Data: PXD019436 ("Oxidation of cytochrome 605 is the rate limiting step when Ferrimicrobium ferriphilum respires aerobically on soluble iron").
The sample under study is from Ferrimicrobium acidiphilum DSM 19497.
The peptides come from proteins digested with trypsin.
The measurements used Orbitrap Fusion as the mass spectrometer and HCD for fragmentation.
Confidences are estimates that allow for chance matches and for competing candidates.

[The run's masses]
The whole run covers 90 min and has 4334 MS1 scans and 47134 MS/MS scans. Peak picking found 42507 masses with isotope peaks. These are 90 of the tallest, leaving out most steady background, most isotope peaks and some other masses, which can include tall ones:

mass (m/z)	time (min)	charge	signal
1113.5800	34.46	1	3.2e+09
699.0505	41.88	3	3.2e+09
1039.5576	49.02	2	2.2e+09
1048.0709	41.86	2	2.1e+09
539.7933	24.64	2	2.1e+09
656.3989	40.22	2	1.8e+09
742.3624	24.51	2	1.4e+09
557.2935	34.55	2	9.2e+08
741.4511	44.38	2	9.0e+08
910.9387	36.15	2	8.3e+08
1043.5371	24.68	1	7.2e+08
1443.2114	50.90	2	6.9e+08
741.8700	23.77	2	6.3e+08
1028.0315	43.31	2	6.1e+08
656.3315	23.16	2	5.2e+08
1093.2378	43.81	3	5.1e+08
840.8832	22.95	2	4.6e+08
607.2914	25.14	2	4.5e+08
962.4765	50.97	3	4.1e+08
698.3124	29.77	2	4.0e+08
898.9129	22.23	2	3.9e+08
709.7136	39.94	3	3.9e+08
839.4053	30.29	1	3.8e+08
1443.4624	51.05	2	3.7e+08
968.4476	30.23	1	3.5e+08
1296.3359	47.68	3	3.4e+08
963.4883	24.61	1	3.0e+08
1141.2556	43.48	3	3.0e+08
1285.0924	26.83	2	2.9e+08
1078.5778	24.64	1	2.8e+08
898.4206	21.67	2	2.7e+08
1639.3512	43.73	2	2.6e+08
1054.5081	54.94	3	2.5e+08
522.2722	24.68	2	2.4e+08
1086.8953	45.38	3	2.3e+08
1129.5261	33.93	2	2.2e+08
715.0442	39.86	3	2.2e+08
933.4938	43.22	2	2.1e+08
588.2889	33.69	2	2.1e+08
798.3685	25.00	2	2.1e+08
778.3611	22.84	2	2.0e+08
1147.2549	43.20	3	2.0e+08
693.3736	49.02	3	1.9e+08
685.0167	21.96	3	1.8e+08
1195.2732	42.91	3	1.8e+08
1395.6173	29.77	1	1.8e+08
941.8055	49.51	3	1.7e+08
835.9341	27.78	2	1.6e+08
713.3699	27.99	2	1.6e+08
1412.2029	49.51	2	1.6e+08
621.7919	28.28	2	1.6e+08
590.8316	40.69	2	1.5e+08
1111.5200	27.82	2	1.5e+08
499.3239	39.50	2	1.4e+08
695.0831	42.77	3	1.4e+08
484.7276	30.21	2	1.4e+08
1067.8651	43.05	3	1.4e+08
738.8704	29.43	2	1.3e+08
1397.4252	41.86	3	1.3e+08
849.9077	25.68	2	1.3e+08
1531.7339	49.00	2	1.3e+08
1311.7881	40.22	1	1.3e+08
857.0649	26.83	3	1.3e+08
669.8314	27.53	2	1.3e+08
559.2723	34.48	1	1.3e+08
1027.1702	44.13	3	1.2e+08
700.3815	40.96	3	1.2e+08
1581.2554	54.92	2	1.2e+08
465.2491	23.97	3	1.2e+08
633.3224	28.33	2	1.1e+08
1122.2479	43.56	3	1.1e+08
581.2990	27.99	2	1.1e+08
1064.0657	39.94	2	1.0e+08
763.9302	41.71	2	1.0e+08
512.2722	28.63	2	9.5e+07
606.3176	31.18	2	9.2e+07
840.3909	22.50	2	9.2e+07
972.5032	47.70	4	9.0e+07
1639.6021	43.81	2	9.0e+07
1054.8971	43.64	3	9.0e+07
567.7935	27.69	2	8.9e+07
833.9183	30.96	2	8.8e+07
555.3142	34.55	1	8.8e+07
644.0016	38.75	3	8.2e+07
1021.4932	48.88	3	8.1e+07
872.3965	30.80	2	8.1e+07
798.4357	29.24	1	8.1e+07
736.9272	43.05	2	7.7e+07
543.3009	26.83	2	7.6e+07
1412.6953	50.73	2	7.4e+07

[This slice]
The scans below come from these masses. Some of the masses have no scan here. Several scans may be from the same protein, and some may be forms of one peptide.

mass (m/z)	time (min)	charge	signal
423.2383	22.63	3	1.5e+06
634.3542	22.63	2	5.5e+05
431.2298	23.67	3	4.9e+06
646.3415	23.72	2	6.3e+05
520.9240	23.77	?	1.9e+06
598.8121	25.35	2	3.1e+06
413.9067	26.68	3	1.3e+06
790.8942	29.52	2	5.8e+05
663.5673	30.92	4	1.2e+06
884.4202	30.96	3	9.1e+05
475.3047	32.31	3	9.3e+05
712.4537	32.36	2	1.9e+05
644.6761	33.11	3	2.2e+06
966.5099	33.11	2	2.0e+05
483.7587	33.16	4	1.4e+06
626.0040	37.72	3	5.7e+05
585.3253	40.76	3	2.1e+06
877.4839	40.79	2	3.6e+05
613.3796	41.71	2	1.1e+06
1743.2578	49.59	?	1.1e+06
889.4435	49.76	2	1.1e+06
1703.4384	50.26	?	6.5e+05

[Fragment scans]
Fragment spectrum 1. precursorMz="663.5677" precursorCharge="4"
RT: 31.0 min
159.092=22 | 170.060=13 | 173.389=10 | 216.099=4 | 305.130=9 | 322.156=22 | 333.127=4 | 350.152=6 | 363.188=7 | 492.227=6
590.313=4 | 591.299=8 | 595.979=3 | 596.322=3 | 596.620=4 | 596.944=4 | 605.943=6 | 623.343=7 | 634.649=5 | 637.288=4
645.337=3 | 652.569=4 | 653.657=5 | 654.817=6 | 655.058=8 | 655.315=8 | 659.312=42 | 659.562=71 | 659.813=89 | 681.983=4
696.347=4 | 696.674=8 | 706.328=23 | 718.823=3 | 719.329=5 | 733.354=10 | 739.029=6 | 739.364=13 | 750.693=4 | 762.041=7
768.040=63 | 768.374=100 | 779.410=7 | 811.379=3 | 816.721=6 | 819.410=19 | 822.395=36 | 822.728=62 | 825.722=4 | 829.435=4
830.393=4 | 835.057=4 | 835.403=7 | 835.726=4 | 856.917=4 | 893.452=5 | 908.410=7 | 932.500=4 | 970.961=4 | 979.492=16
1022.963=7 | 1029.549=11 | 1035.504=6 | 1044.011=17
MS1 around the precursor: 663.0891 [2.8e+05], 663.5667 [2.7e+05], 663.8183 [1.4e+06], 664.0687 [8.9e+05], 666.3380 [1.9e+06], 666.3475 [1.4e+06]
Fragment matches: y3 +TDK at 363.188, y4 +E at 492.227, y5 +V at 591.299, y6 +D at 706.328, y7 +L at 819.410, y8 +L at 932.500, y9 +P at 1029.549, y13++ at 779.410, y15+++ +EV at 595.979, y17++ +GD at 979.492, y18++ +E at 1044.011, y18+++ at 696.347, y19+++ +Q at 739.029, y20+++ +S at 768.040, y21+++ +Y at 822.395, b2 +WY at 350.152, b21+++ at 835.726, y18-NH3++ at 1035.504, b15-NH3++ at 908.410, a2 at 322.156, prec-NH3++++ at 659.312, Imm-W at 159.092, prec-NH3++++ 13C at 659.562, prec-NH3++++ 13C2 at 659.813, y19+++ 13C at 739.364, y20+++ 13C at 768.374, y21+++ 13C at 822.728
Leading candidate: WYSQEGDEVKRDEPLLDVETDK
Confidence: confident, 99%

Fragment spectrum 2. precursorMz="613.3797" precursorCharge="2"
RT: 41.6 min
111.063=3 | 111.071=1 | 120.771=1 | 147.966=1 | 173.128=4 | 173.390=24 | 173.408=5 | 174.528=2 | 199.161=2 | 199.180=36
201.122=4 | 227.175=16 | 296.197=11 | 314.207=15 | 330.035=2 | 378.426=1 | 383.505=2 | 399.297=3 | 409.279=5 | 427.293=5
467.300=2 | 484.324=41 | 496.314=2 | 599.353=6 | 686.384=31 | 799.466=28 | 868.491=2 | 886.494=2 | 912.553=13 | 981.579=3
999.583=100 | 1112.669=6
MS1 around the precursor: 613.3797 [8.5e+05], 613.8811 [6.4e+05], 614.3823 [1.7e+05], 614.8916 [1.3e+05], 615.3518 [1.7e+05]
Fragment matches: y4 at 484.324, y5 +D at 599.353, y6 +S at 686.384, y7 +L at 799.466, y8 +L at 912.553, y9 +S at 999.583, y10 +I at 1112.669, b2 +II at 227.175, b3 +S at 314.207, b4 +L at 427.293, y4-NH3 at 467.300, y9-H2O at 981.579, b3-H2O at 296.197, b4-H2O at 409.279, a2 at 199.180, a4 at 399.297, int. IS-CO at 173.128, int. IS at 201.122
Leading candidate: IISLLSDPVRL
Confidence: confident, 99%

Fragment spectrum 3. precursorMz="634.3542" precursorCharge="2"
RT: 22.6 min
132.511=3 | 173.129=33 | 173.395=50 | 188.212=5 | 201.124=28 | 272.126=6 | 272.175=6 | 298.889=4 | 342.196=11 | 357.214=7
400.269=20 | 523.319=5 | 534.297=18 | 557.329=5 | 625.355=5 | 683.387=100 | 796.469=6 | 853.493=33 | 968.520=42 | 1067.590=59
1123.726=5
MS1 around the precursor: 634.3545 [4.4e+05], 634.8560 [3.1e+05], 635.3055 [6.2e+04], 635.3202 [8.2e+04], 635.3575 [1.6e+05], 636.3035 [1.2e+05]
Fragment matches: y2 +PR at 272.175, y3 +K at 400.269, y6 +PAD at 683.387, y6++ at 342.196, y7 +L at 796.469, y8 +G at 853.493, y9 +D at 968.520, y10 +V at 1067.590, y10++ at 534.297, b2 +TV at 201.124, a2 at 173.129, prec-H2O++ at 625.355, int. VDG at 272.126
Leading candidate: TVVDGLPADKPR
Confidence: confident, 99%

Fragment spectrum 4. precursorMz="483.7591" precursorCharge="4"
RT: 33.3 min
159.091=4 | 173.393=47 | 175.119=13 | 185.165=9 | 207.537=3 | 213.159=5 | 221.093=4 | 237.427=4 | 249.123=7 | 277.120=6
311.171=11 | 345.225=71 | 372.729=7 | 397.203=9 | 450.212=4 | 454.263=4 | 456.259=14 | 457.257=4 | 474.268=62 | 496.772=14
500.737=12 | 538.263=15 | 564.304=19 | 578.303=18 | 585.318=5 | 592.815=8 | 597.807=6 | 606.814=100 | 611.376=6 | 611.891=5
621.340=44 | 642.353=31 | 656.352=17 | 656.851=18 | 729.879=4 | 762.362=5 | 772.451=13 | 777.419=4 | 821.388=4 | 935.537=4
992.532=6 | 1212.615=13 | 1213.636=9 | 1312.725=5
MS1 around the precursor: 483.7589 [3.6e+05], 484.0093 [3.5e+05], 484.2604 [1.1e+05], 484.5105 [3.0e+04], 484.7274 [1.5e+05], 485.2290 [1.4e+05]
Fragment matches: y1 +R at 175.119, y3 +GI at 345.225, y4 +E at 474.268, y5 +F at 621.340, y5++ at 311.171, y7 +GV at 777.419, b2 +VL at 213.159, b7 at 772.451, b9 +YG at 992.532, b9++ at 496.772, b10++ +Y at 578.303, b11 +G at 1212.615, b11++ at 606.814, b12++ +V at 656.352, b13++ +F at 729.879, y4-H2O at 456.259, b11-H2O++ at 597.807, a2 at 185.165, int. YG at 221.093, int. FE-CO at 249.123, int. FE at 277.120, b12++ 13C at 656.851
Leading candidate: VLTHALHYGYGVFEGIR
Confidence: confident, 99%

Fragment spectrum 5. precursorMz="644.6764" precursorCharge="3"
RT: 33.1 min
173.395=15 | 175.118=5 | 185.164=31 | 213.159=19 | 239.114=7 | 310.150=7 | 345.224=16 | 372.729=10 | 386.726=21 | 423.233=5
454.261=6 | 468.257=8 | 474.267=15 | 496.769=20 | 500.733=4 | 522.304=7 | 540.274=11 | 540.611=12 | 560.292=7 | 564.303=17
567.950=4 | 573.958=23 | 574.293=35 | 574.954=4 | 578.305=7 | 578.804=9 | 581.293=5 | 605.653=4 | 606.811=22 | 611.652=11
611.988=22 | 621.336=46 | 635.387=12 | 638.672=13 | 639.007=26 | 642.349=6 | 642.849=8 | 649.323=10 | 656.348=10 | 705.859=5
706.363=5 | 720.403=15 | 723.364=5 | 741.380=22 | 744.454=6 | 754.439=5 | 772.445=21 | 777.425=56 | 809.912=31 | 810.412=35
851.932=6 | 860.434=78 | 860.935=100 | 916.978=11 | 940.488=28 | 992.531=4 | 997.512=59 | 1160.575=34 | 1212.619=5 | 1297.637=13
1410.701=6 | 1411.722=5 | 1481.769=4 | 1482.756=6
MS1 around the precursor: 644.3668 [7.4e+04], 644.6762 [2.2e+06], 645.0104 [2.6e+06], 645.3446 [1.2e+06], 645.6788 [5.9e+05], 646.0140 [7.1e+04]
Same neutral mass as scan 4, in a different charge state and at about the same time. Recurring here: that scan's b11, b11++, b12++, y1, y3, y4, y5 and y7.
Fragment matches: y1 +R at 175.118, y3 +GI at 345.224, y4 +E at 474.267, y5 +F at 621.336, y6 +V at 720.403, y7 +G at 777.425, y8 +Y at 940.488, y9 +G at 997.512, y10 +Y at 1160.575, y11 +H at 1297.637, y11++ at 649.323, y12 +L at 1410.701, y12++ at 705.859, y13 +A at 1481.769, y13++ at 741.380, y14++ +H at 809.912, y14+++ at 540.274, y15++ +T at 860.434, y15+++ at 573.958, y16++ +L at 916.978, y16+++ at 611.652, b2 +VL at 213.159, b5 +THA at 522.304, b6 +L at 635.387, b7 +H at 772.445, b7++ at 386.726, b8++ +Y at 468.257, b9 +G at 992.531, b9++ at 496.769, b10++ +Y at 578.305, b11 +G at 1212.619, b11++ at 606.811, b12++ +V at 656.348, b7-H2O at 754.439, a2 at 185.164, a7 at 744.454, prec-H2O+++ at 638.672, prec-NH3+++ at 639.007, int. TH at 239.114, int. THA at 310.150, int. LTHA at 423.233, y14+++ 13C at 540.611, y15+++ 13C at 574.293, y16+++ 13C at 611.988, y12++ 13C at 706.363, y14++ 13C at 810.412, y15++ 13C at 860.935
Leading candidate: VLTHALHYGYGVFEGIR
Confidence: confident, 99%

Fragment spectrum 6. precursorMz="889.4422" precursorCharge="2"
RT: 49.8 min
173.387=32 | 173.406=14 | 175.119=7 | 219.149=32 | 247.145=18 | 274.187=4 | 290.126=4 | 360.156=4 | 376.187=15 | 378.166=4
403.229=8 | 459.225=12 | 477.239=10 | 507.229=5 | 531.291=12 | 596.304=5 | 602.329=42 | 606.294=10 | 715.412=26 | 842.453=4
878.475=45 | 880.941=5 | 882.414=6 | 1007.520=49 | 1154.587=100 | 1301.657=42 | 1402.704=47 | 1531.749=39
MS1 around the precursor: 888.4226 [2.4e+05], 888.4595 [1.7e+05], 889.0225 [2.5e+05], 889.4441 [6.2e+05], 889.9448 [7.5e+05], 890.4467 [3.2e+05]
Fragment matches: y1 +R at 175.119, y2 +V at 274.187, y3 +E at 403.229, y4 +Q at 531.291, y5 +A at 602.329, y6 +I at 715.412, y7 +Y at 878.475, y8 +E at 1007.520, y9 +F at 1154.587, y10 +F at 1301.657, y11 +T at 1402.704, y12 +E at 1531.749, b2 +FV at 247.145, b3 +E at 376.187, b4 +T at 477.239, b4-H2O at 459.225, b5-H2O at 606.294, a2 at 219.149, int. ETF-H2O at 360.156, int. ETF at 378.166
Leading candidate: FVETFFEYIAQEVR
Confidence: confident, 99%

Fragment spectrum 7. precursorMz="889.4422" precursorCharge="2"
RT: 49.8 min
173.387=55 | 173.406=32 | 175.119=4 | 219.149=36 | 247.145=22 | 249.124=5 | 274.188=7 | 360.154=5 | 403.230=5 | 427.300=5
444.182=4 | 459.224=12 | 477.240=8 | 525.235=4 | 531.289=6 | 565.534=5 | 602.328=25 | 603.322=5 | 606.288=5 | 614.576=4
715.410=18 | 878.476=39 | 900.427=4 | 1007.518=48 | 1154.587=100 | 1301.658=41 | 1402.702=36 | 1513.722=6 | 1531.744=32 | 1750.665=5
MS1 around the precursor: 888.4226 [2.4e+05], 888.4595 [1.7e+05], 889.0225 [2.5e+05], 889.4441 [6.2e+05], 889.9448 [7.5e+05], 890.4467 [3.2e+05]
The same precursor as scan 6 and at about the same time. Shared peaks include that scan's y5, y6, y7, y8, y9, y10, y11 and y12.
Fragment matches: y1 +R at 175.119, y2 +V at 274.188, y3 +E at 403.230, y4 +Q at 531.289, y5 +A at 602.328, y6 +I at 715.410, y7 +Y at 878.476, y8 +E at 1007.518, y9 +F at 1154.587, y10 +F at 1301.658, y11 +T at 1402.702, y12 +E at 1531.744, b2 +FV at 247.145, b4 +ET at 477.240, b7 +FFE at 900.427, y12-H2O at 1513.722, b4-H2O at 459.224, b5-H2O at 606.288, a2 at 219.149, int. TF at 249.124, int. ETFF at 525.235
Leading candidate: FVETFFEYIAQEVR
Confidence: confident, 99%

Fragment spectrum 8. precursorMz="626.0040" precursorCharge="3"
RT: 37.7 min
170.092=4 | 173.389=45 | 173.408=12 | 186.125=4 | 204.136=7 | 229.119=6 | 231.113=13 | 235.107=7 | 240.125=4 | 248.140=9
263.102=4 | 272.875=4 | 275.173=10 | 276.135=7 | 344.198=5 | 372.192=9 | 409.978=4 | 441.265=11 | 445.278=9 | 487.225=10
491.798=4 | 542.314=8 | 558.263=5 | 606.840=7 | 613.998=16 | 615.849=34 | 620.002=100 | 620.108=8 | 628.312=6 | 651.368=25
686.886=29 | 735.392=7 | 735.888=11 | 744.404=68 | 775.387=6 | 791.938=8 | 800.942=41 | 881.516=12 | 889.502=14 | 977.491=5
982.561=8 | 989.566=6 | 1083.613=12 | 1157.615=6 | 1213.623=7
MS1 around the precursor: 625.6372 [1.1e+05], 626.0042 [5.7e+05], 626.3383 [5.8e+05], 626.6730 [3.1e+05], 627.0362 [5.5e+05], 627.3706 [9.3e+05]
Fragment matches: y2 +GK at 204.136, y3 +A at 275.173, y5 +GL at 445.278, y9 at 881.516, y9++ at 441.265, y10 +T at 982.561, y11 +T at 1083.613, y11++ at 542.314, y12++ +F at 615.849, y13++ +A at 651.368, y14++ +A at 686.886, y15++ +D at 744.404, y16++ +I at 800.942, b2 +QF at 276.135, y2-H2O at 186.125, y12-H2O++ at 606.840, y15-H2O++ at 735.392, y15-NH3++ at 735.888, y16-H2O++ at 791.938, b3-NH3 at 372.192, b4-NH3 at 487.225, b5-NH3 at 558.263, b6-H2O at 628.312, b7-H2O at 775.387, a2 at 248.140, prec-H2O+++ at 620.002, int. ID at 229.119
Leading candidate: QFIDAAFTTHSLVGLAGK
Confidence: confident, 99%

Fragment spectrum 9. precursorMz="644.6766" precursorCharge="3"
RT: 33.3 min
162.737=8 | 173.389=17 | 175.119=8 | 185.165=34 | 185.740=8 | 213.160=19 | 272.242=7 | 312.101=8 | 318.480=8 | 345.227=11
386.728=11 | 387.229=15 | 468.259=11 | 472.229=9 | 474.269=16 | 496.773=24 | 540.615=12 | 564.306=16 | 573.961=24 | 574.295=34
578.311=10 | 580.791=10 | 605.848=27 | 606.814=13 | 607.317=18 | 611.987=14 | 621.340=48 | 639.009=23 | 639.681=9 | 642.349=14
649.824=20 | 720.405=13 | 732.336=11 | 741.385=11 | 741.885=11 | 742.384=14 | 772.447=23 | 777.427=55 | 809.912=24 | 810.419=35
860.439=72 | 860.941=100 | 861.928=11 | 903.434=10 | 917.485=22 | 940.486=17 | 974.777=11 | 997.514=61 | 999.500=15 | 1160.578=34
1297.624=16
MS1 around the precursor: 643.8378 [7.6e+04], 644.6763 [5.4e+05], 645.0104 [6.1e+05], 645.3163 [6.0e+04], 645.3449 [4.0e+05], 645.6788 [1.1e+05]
Same precursor as scan 5 and at about the same time. Recurring here: scan 5's y8, y9, y10, y11, y13++, y14++, y15++ and y15+++.
Fragment matches: y1 +R at 175.119, y3 +GI at 345.227, y4 +E at 474.269, y5 +F at 621.340, y6 +V at 720.405, y7 +G at 777.427, y8 +Y at 940.486, y9 +G at 997.514, y10 +Y at 1160.578, y10++ at 580.791, y11 +H at 1297.624, y13++ +AL at 741.385, y14++ +H at 809.912, y15++ +T at 860.439, y15+++ at 573.961, b2 +VL at 213.160, b7 at 772.447, b7++ at 386.728, b8++ +Y at 468.259, b9++ +G at 496.773, b10++ +Y at 578.311, b11++ +G at 606.814, a2 at 185.165, prec-NH3+++ at 639.009, y15+++ 13C at 574.295, b11++ 13C at 607.317, y13++ 13C at 741.885, y13++ 13C2 at 742.384, y14++ 13C at 810.419, y15++ 13C at 860.941
Leading candidate: VLTHALHYGYGVFEGIR
Confidence: confident, 99%

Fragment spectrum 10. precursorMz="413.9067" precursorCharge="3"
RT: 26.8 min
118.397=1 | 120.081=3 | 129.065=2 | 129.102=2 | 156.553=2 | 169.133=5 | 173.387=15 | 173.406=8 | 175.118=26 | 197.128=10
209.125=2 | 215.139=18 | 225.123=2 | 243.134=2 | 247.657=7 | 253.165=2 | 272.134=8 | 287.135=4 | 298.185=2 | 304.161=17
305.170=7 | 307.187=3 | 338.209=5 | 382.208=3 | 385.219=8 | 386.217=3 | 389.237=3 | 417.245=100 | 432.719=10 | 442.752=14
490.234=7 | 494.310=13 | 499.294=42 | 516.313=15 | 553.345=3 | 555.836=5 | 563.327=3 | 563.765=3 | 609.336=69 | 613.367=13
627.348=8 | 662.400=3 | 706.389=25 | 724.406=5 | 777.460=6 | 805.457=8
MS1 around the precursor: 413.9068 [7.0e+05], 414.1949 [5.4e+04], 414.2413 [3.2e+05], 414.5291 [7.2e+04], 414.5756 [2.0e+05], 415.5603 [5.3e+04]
Fragment matches: y1 +R at 175.118, y2 +Q(+0.98) at 304.161, y3 +I at 417.245, y3++ at 209.125, y4 +V at 516.313, y5 +P at 613.367, y5++ at 307.187, y7++ +RD at 442.752, y8++ +L at 499.294, y9++ +I at 555.836, b2 +EI at 243.134, b5 +LRD at 627.348, b6 +P at 724.406, y2-NH3 at 287.135, b2-H2O at 225.123, b3-H2O at 338.209, b4-H2O at 494.310, b4-H2O++ at 247.657, b5-H2O at 609.336, b5-H2O++ at 305.170, b6-H2O at 706.389, b7-H2O at 805.457, a2 at 215.139, int. PV-CO at 169.133, int. PV at 197.128, int. RD at 272.134, int. LRD at 385.219
Leading candidate: EILRDPVIQ(+0.98)R
Confidence: confident, 99%

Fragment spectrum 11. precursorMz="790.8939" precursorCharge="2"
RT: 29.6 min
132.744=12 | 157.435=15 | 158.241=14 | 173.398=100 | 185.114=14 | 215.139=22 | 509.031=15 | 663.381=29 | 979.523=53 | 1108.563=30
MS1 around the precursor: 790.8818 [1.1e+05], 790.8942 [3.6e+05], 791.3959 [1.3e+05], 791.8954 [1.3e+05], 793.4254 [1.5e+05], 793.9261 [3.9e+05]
Fragment matches: y7 at 663.381, y10 +STQ at 979.523, y11 +E at 1108.563, a2 at 215.139
Leading candidate: ELTEESTQGAGFLAK
Confidence: possible, 60%

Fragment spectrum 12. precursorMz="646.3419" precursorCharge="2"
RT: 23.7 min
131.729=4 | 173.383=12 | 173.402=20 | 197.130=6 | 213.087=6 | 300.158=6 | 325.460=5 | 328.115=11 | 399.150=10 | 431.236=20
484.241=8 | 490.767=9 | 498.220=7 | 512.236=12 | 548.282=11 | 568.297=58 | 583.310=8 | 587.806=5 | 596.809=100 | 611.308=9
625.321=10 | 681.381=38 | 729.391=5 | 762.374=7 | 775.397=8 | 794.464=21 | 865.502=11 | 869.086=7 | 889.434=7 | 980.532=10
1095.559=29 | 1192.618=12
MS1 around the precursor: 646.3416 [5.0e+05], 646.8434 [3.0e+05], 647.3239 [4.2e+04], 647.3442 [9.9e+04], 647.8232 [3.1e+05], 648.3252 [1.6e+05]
Fragment matches: y4 at 431.236, y5 +H at 568.297, y6 +I at 681.381, y7 +L at 794.464, y8 +A at 865.502, y9 +D at 980.532, y9++ at 490.767, y10 +D at 1095.559, y10++ at 548.282, y11 +P at 1192.618, y11++ at 596.809, b2 +VP at 197.130, b5 +DDA at 498.220, b6 +L at 611.308, y11-H2O++ at 587.806, a6 at 583.310, int. PD at 213.087, int. DAL at 300.158, int. PDD at 328.115, int. PDDA at 399.150, int. PDDAL at 512.236, int. PDDALI at 625.321
Leading candidate: VPDDALIHAQGR
Confidence: confident, 99%

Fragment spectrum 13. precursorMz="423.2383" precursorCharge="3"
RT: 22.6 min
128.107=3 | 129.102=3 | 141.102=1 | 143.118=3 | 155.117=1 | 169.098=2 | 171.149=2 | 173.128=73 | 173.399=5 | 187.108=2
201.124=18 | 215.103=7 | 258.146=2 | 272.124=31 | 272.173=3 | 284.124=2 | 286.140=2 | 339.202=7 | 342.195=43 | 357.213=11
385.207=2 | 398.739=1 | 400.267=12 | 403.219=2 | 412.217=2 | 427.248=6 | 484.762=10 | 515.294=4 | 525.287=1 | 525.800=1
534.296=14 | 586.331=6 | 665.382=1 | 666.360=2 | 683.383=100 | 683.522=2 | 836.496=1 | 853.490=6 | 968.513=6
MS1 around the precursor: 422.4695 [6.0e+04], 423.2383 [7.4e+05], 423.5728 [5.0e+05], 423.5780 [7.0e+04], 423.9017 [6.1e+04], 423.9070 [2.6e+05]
The same neutral mass as scan 3, at another charge and at about the same time. The peaks in common include that scan's b2, y2, y3, y6, y6++, y8, y9 and y10++.
Fragment matches: y2 +PR at 272.173, y3 +K at 400.267, y4 +D at 515.294, y5 +A at 586.331, y6 +P at 683.383, y6++ at 342.195, y7++ +L at 398.739, y8 +G at 853.490, y8++ at 427.248, y9 +D at 968.513, y9++ at 484.762, y10++ +V at 534.296, b2 +TV at 201.124, y6-NH3 at 666.360, y10-H2O++ at 525.287, a2 at 173.128, int. PA-CO at 141.102, int. PA at 169.098, int. VD-CO at 187.108, int. VD at 215.103, int. VDG at 272.124, int. PAD at 284.124, int. DGL at 286.140, int. GLPA at 339.202, int. VDGL at 385.207, int. PADK at 412.217
Leading candidate: TVVDGLPADKPR
Confidence: confident, 99%

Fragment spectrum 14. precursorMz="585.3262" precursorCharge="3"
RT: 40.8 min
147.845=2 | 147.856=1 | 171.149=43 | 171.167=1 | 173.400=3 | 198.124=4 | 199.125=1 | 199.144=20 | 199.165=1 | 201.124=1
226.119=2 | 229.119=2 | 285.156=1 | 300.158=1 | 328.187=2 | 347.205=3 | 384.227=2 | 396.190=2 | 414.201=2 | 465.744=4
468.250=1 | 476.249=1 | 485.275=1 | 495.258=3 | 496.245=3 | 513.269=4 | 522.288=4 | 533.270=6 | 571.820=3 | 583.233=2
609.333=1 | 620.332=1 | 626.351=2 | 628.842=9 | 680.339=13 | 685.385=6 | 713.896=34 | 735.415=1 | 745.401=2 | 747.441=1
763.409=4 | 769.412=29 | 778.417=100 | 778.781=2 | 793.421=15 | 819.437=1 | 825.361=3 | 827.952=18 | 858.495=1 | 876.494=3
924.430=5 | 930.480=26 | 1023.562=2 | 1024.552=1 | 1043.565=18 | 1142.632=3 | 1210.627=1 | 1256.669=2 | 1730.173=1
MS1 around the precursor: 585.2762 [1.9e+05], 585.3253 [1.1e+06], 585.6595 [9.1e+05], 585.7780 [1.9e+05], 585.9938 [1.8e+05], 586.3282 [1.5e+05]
Fragment matches: y3 +ATR at 347.205, y4 +E at 476.249, y5 +G at 533.270, y6 +F at 680.339, y7 +L at 793.421, y8 +H at 930.480, y8++ at 465.744, y9 +L at 1043.565, y9++ at 522.288, y10 +V at 1142.632, y10++ at 571.820, y11 +N at 1256.669, y11++ at 628.842, y12++ +L at 685.385, y13++ +G at 713.896, y14++ +E at 778.417, y15++ +V at 827.952, b2 +VV at 199.144, b3 +E at 328.187, y11-NH3++ at 620.332, y14-H2O++ at 769.412, y15-NH3++ at 819.437, a2 at 171.149, int. VE-CO at 201.124, int. VE at 229.119, int. GLN at 285.156, int. EGL at 300.158, int. GLNV at 384.227, int. EGLN at 414.201
Leading candidate: VVEGLNVLHLFGEATR
Confidence: confident, 99%

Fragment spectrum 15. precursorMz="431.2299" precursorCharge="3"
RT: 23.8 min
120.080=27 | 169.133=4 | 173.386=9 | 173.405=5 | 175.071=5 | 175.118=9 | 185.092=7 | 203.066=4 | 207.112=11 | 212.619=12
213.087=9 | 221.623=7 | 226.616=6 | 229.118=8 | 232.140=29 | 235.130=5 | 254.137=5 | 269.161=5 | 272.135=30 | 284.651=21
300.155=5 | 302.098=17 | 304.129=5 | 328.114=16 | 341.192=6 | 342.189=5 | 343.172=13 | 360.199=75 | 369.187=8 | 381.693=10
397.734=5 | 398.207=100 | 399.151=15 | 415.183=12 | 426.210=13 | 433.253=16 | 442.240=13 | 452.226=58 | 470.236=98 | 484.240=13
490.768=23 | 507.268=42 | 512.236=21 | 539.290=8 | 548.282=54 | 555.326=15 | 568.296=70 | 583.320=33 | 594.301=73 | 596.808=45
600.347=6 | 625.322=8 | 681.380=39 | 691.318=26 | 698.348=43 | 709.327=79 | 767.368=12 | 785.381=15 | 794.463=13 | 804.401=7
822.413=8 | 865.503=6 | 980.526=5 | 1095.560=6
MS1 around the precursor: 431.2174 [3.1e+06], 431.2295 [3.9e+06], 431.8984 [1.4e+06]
The same neutral mass as scan 12, in a different charge state and at about the same time. Shared peaks include scan 12's y6, y7, y8, y9, y9++, y10, y10++ and y11++.
Fragment matches: y1 +R at 175.118, y2 +G at 232.140, y3 +Q at 360.199, y5 +HA at 568.296, y5++ at 284.651, y6 +I at 681.380, y6++ at 341.192, y7 +L at 794.463, y7++ at 397.734, y8 +A at 865.503, y8++ at 433.253, y9 +D at 980.526, y9++ at 490.768, y10 +D at 1095.560, y10++ at 548.282, y11++ +P at 596.808, y11+++ at 398.207, y3-H2O at 342.189, y3-NH3 at 343.172, a2 at 169.133, int. DAL at 300.155, int. DDA at 302.098, int. PDD at 328.114, int. PDDA at 399.151, int. DDAL at 415.183, int. PDDAL at 512.236, int. PDDALI at 625.322
Leading candidate: VPDDALIHAQGR
Confidence: confident, 99%
Likely interfering peptide: RDPTLDSFQGR (3+), giving b2 at 272.135, b3 at 369.187, b4 at 470.236, y4 at 507.268, b5 at 583.320, y5 at 594.301, b6 at 698.348, y6 at 709.327, b7 at 785.381, y7 at 822.413

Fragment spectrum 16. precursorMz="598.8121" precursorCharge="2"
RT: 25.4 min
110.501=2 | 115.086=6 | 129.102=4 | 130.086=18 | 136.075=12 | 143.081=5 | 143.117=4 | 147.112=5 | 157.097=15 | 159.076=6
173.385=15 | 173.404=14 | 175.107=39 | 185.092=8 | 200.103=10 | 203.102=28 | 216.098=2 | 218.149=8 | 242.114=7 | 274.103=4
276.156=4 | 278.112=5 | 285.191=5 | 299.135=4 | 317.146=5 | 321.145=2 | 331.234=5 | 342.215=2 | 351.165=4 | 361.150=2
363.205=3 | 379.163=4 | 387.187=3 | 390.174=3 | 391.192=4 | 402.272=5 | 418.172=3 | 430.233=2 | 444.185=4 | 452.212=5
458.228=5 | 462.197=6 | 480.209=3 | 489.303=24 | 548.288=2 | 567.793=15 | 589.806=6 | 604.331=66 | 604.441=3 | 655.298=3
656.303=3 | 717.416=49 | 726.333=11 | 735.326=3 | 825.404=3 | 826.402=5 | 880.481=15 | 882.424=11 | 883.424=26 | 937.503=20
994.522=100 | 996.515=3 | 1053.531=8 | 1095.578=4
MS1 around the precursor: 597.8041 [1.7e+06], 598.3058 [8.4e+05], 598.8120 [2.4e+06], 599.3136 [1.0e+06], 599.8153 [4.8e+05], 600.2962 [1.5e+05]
Fragment matches: y1 +K at 147.112, y2 +A at 218.149, y3 +L at 331.234, y4 +A at 402.272, y5 +S at 489.303, y6 +N(+0.98) at 604.331, y7 +I at 717.416, y8 +Y at 880.481, y9 +G at 937.503, y10 +G at 994.522, y11 +T at 1095.578, y11++ at 548.288, b2 +TT at 203.102, b4 +GG at 317.146, b5 +Y at 480.209, y1-H2O at 129.102, y1-NH3 at 130.086, b2-H2O at 185.092, b3-H2O at 242.114, b4-H2O at 299.135, b5-H2O at 462.197, a2 at 175.107, a5 at 452.212, prec-H2O++ at 589.806, int. TG at 159.076, int. TGG at 216.098, int. N(+0.98)SA at 274.103, int. GGY at 278.112, int. TGGY at 379.163, int. IN(+0.98)SA at 387.187, Imm-Y at 136.075
Leading candidate: TTGGYIN(+0.98)SALAK
Confidence: confident, 99%

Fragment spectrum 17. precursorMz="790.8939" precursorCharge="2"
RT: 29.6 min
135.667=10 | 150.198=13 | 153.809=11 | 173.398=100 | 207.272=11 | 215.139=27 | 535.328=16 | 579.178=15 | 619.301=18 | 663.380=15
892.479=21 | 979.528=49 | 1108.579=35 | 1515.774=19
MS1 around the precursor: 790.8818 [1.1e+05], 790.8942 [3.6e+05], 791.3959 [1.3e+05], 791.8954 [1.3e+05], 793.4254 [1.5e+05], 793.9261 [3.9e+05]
Fragment matches: y5 at 535.328, y7 +GA at 663.380, y9 +TQ at 892.479, y10 +S at 979.528, y11 +E at 1108.579, y12++ +E at 619.301, a2 at 215.139
Leading candidate: ELTEESTQGAGFLAK
Confidence: probable, 90%

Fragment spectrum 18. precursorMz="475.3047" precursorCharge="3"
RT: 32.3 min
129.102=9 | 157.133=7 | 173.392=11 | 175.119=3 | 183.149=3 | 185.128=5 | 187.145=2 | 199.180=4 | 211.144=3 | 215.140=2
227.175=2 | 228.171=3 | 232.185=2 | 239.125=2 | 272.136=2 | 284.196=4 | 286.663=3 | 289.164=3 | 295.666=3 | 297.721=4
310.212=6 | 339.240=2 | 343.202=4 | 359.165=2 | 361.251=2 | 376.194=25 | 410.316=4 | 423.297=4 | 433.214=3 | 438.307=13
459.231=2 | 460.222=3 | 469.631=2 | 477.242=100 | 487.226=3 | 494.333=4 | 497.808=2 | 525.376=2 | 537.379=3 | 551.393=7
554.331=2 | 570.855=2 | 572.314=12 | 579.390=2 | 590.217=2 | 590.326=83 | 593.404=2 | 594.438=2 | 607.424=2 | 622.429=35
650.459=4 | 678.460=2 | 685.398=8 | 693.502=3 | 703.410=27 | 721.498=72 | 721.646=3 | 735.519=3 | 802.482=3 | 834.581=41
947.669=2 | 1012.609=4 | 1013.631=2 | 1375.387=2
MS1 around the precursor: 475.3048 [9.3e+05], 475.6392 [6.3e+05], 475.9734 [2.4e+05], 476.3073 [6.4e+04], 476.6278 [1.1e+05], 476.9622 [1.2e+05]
Fragment matches: y1 +R at 175.119, y2 +N at 289.164, y3 +S at 376.194, y4 +T at 477.242, y4++ at 239.125, y5 +L at 590.326, y5++ at 295.666, y6 +I at 703.410, y7 +V at 802.482, y9 +PI at 1012.609, y10++ +K at 570.855, b2 +AL at 185.128, b3 +V at 284.196, b6 +KPI at 622.429, b7 +V at 721.498, b7++ at 361.251, b8 +I at 834.581, b9 +L at 947.669, y2-NH3 at 272.136, y3-NH3 at 359.165, y4-H2O at 459.231, y5-H2O at 572.314, y5-H2O++ at 286.663, y6-H2O at 685.398, y6-H2O++ at 343.202, y9-H2O++ at 497.808, a2 at 157.133, a6 at 594.438, a7 at 693.502, prec-NH3+++ at 469.631, int. PI-CO at 183.149, int. LT-CO at 187.145, int. IL-CO at 199.180, int. PI at 211.144, int. LT at 215.140, int. IL at 227.175, int. VK at 228.171, int. PIV at 310.212, int. KPI at 339.240, int. PIVI at 423.297, int. LVKP at 438.307
Leading candidate: ALVKPIVILTSNR
Confidence: confident, 99%

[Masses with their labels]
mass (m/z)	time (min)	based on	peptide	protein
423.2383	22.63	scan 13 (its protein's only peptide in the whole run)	TVVDGLPADKPR	tgt (rests on one peptide)
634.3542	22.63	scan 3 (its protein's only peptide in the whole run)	TVVDGLPADKPR	tgt (rests on one peptide)
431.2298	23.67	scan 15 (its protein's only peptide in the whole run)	VPDDALIHAQGR	ACR (A0A0D8FW91) (rests on one peptide)
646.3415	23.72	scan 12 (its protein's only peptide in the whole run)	VPDDALIHAQGR	ACR (A0A0D8FW91) (rests on one peptide)
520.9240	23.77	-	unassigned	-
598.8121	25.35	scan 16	TTGGYIN(+0.98)SALAK	ilvE2
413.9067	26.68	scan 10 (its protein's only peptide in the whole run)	EILRDPVIQ(+0.98)R	entS (rests on one peptide)
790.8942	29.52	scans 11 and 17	ELTEESTQGAGFLAK	Epimerase family protein (A0A0D8FQI9)
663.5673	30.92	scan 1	WYSQEGDEVKRDEPLLDVETDK	pdhC2
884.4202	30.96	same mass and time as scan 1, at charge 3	WYSQEGDEVKRDEPLLDVETDK	pdhC2
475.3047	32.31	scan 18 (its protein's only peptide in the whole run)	ALVKPIVILTSNR	AAA domain (Dynein-like subfamily) (A0A0D8FW56) (rests on one peptide)
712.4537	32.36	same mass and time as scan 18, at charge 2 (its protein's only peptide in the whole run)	ALVKPIVILTSNR	AAA domain (Dynein-like subfamily) (A0A0D8FW56) (rests on one peptide)
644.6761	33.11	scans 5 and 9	VLTHALHYGYGVFEGIR	ilvE2
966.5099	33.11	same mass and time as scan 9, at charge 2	VLTHALHYGYGVFEGIR	ilvE2
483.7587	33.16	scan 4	VLTHALHYGYGVFEGIR	ilvE2
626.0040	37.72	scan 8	QFIDAAFTTHSLVGLAGK	Ycf48-like protein (A0A0D8FZ06)
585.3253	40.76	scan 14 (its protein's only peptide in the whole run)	VVEGLNVLHLFGEATR	Coproheme decarboxylase (A0A0D8FWF2) (rests on one peptide)
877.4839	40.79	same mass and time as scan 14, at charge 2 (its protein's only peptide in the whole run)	VVEGLNVLHLFGEATR	Coproheme decarboxylase (A0A0D8FWF2) (rests on one peptide)
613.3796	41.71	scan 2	IISLLSDPVRL	pdhC2
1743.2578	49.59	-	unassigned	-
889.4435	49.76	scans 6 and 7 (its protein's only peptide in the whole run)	FVETFFEYIAQEVR	gltB1 (rests on one peptide)
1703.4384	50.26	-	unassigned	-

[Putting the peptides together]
- Scans 1 and 2: 2 peptides of Dihydrolipoamide acetyltransferase component of pyruvate dehydrogenase complex (pdhC2, A0A0D8FX82). These scans cover residues 20-41 and 409-419 of its 424 residues.
- Scans 4, 5, 9 and 16: 2 peptides of Branched-chain-amino-acid aminotransferase (ilvE2, A0A0D8FYL4). These scans cover residues 25-41 and 160-171 of its 308 residues.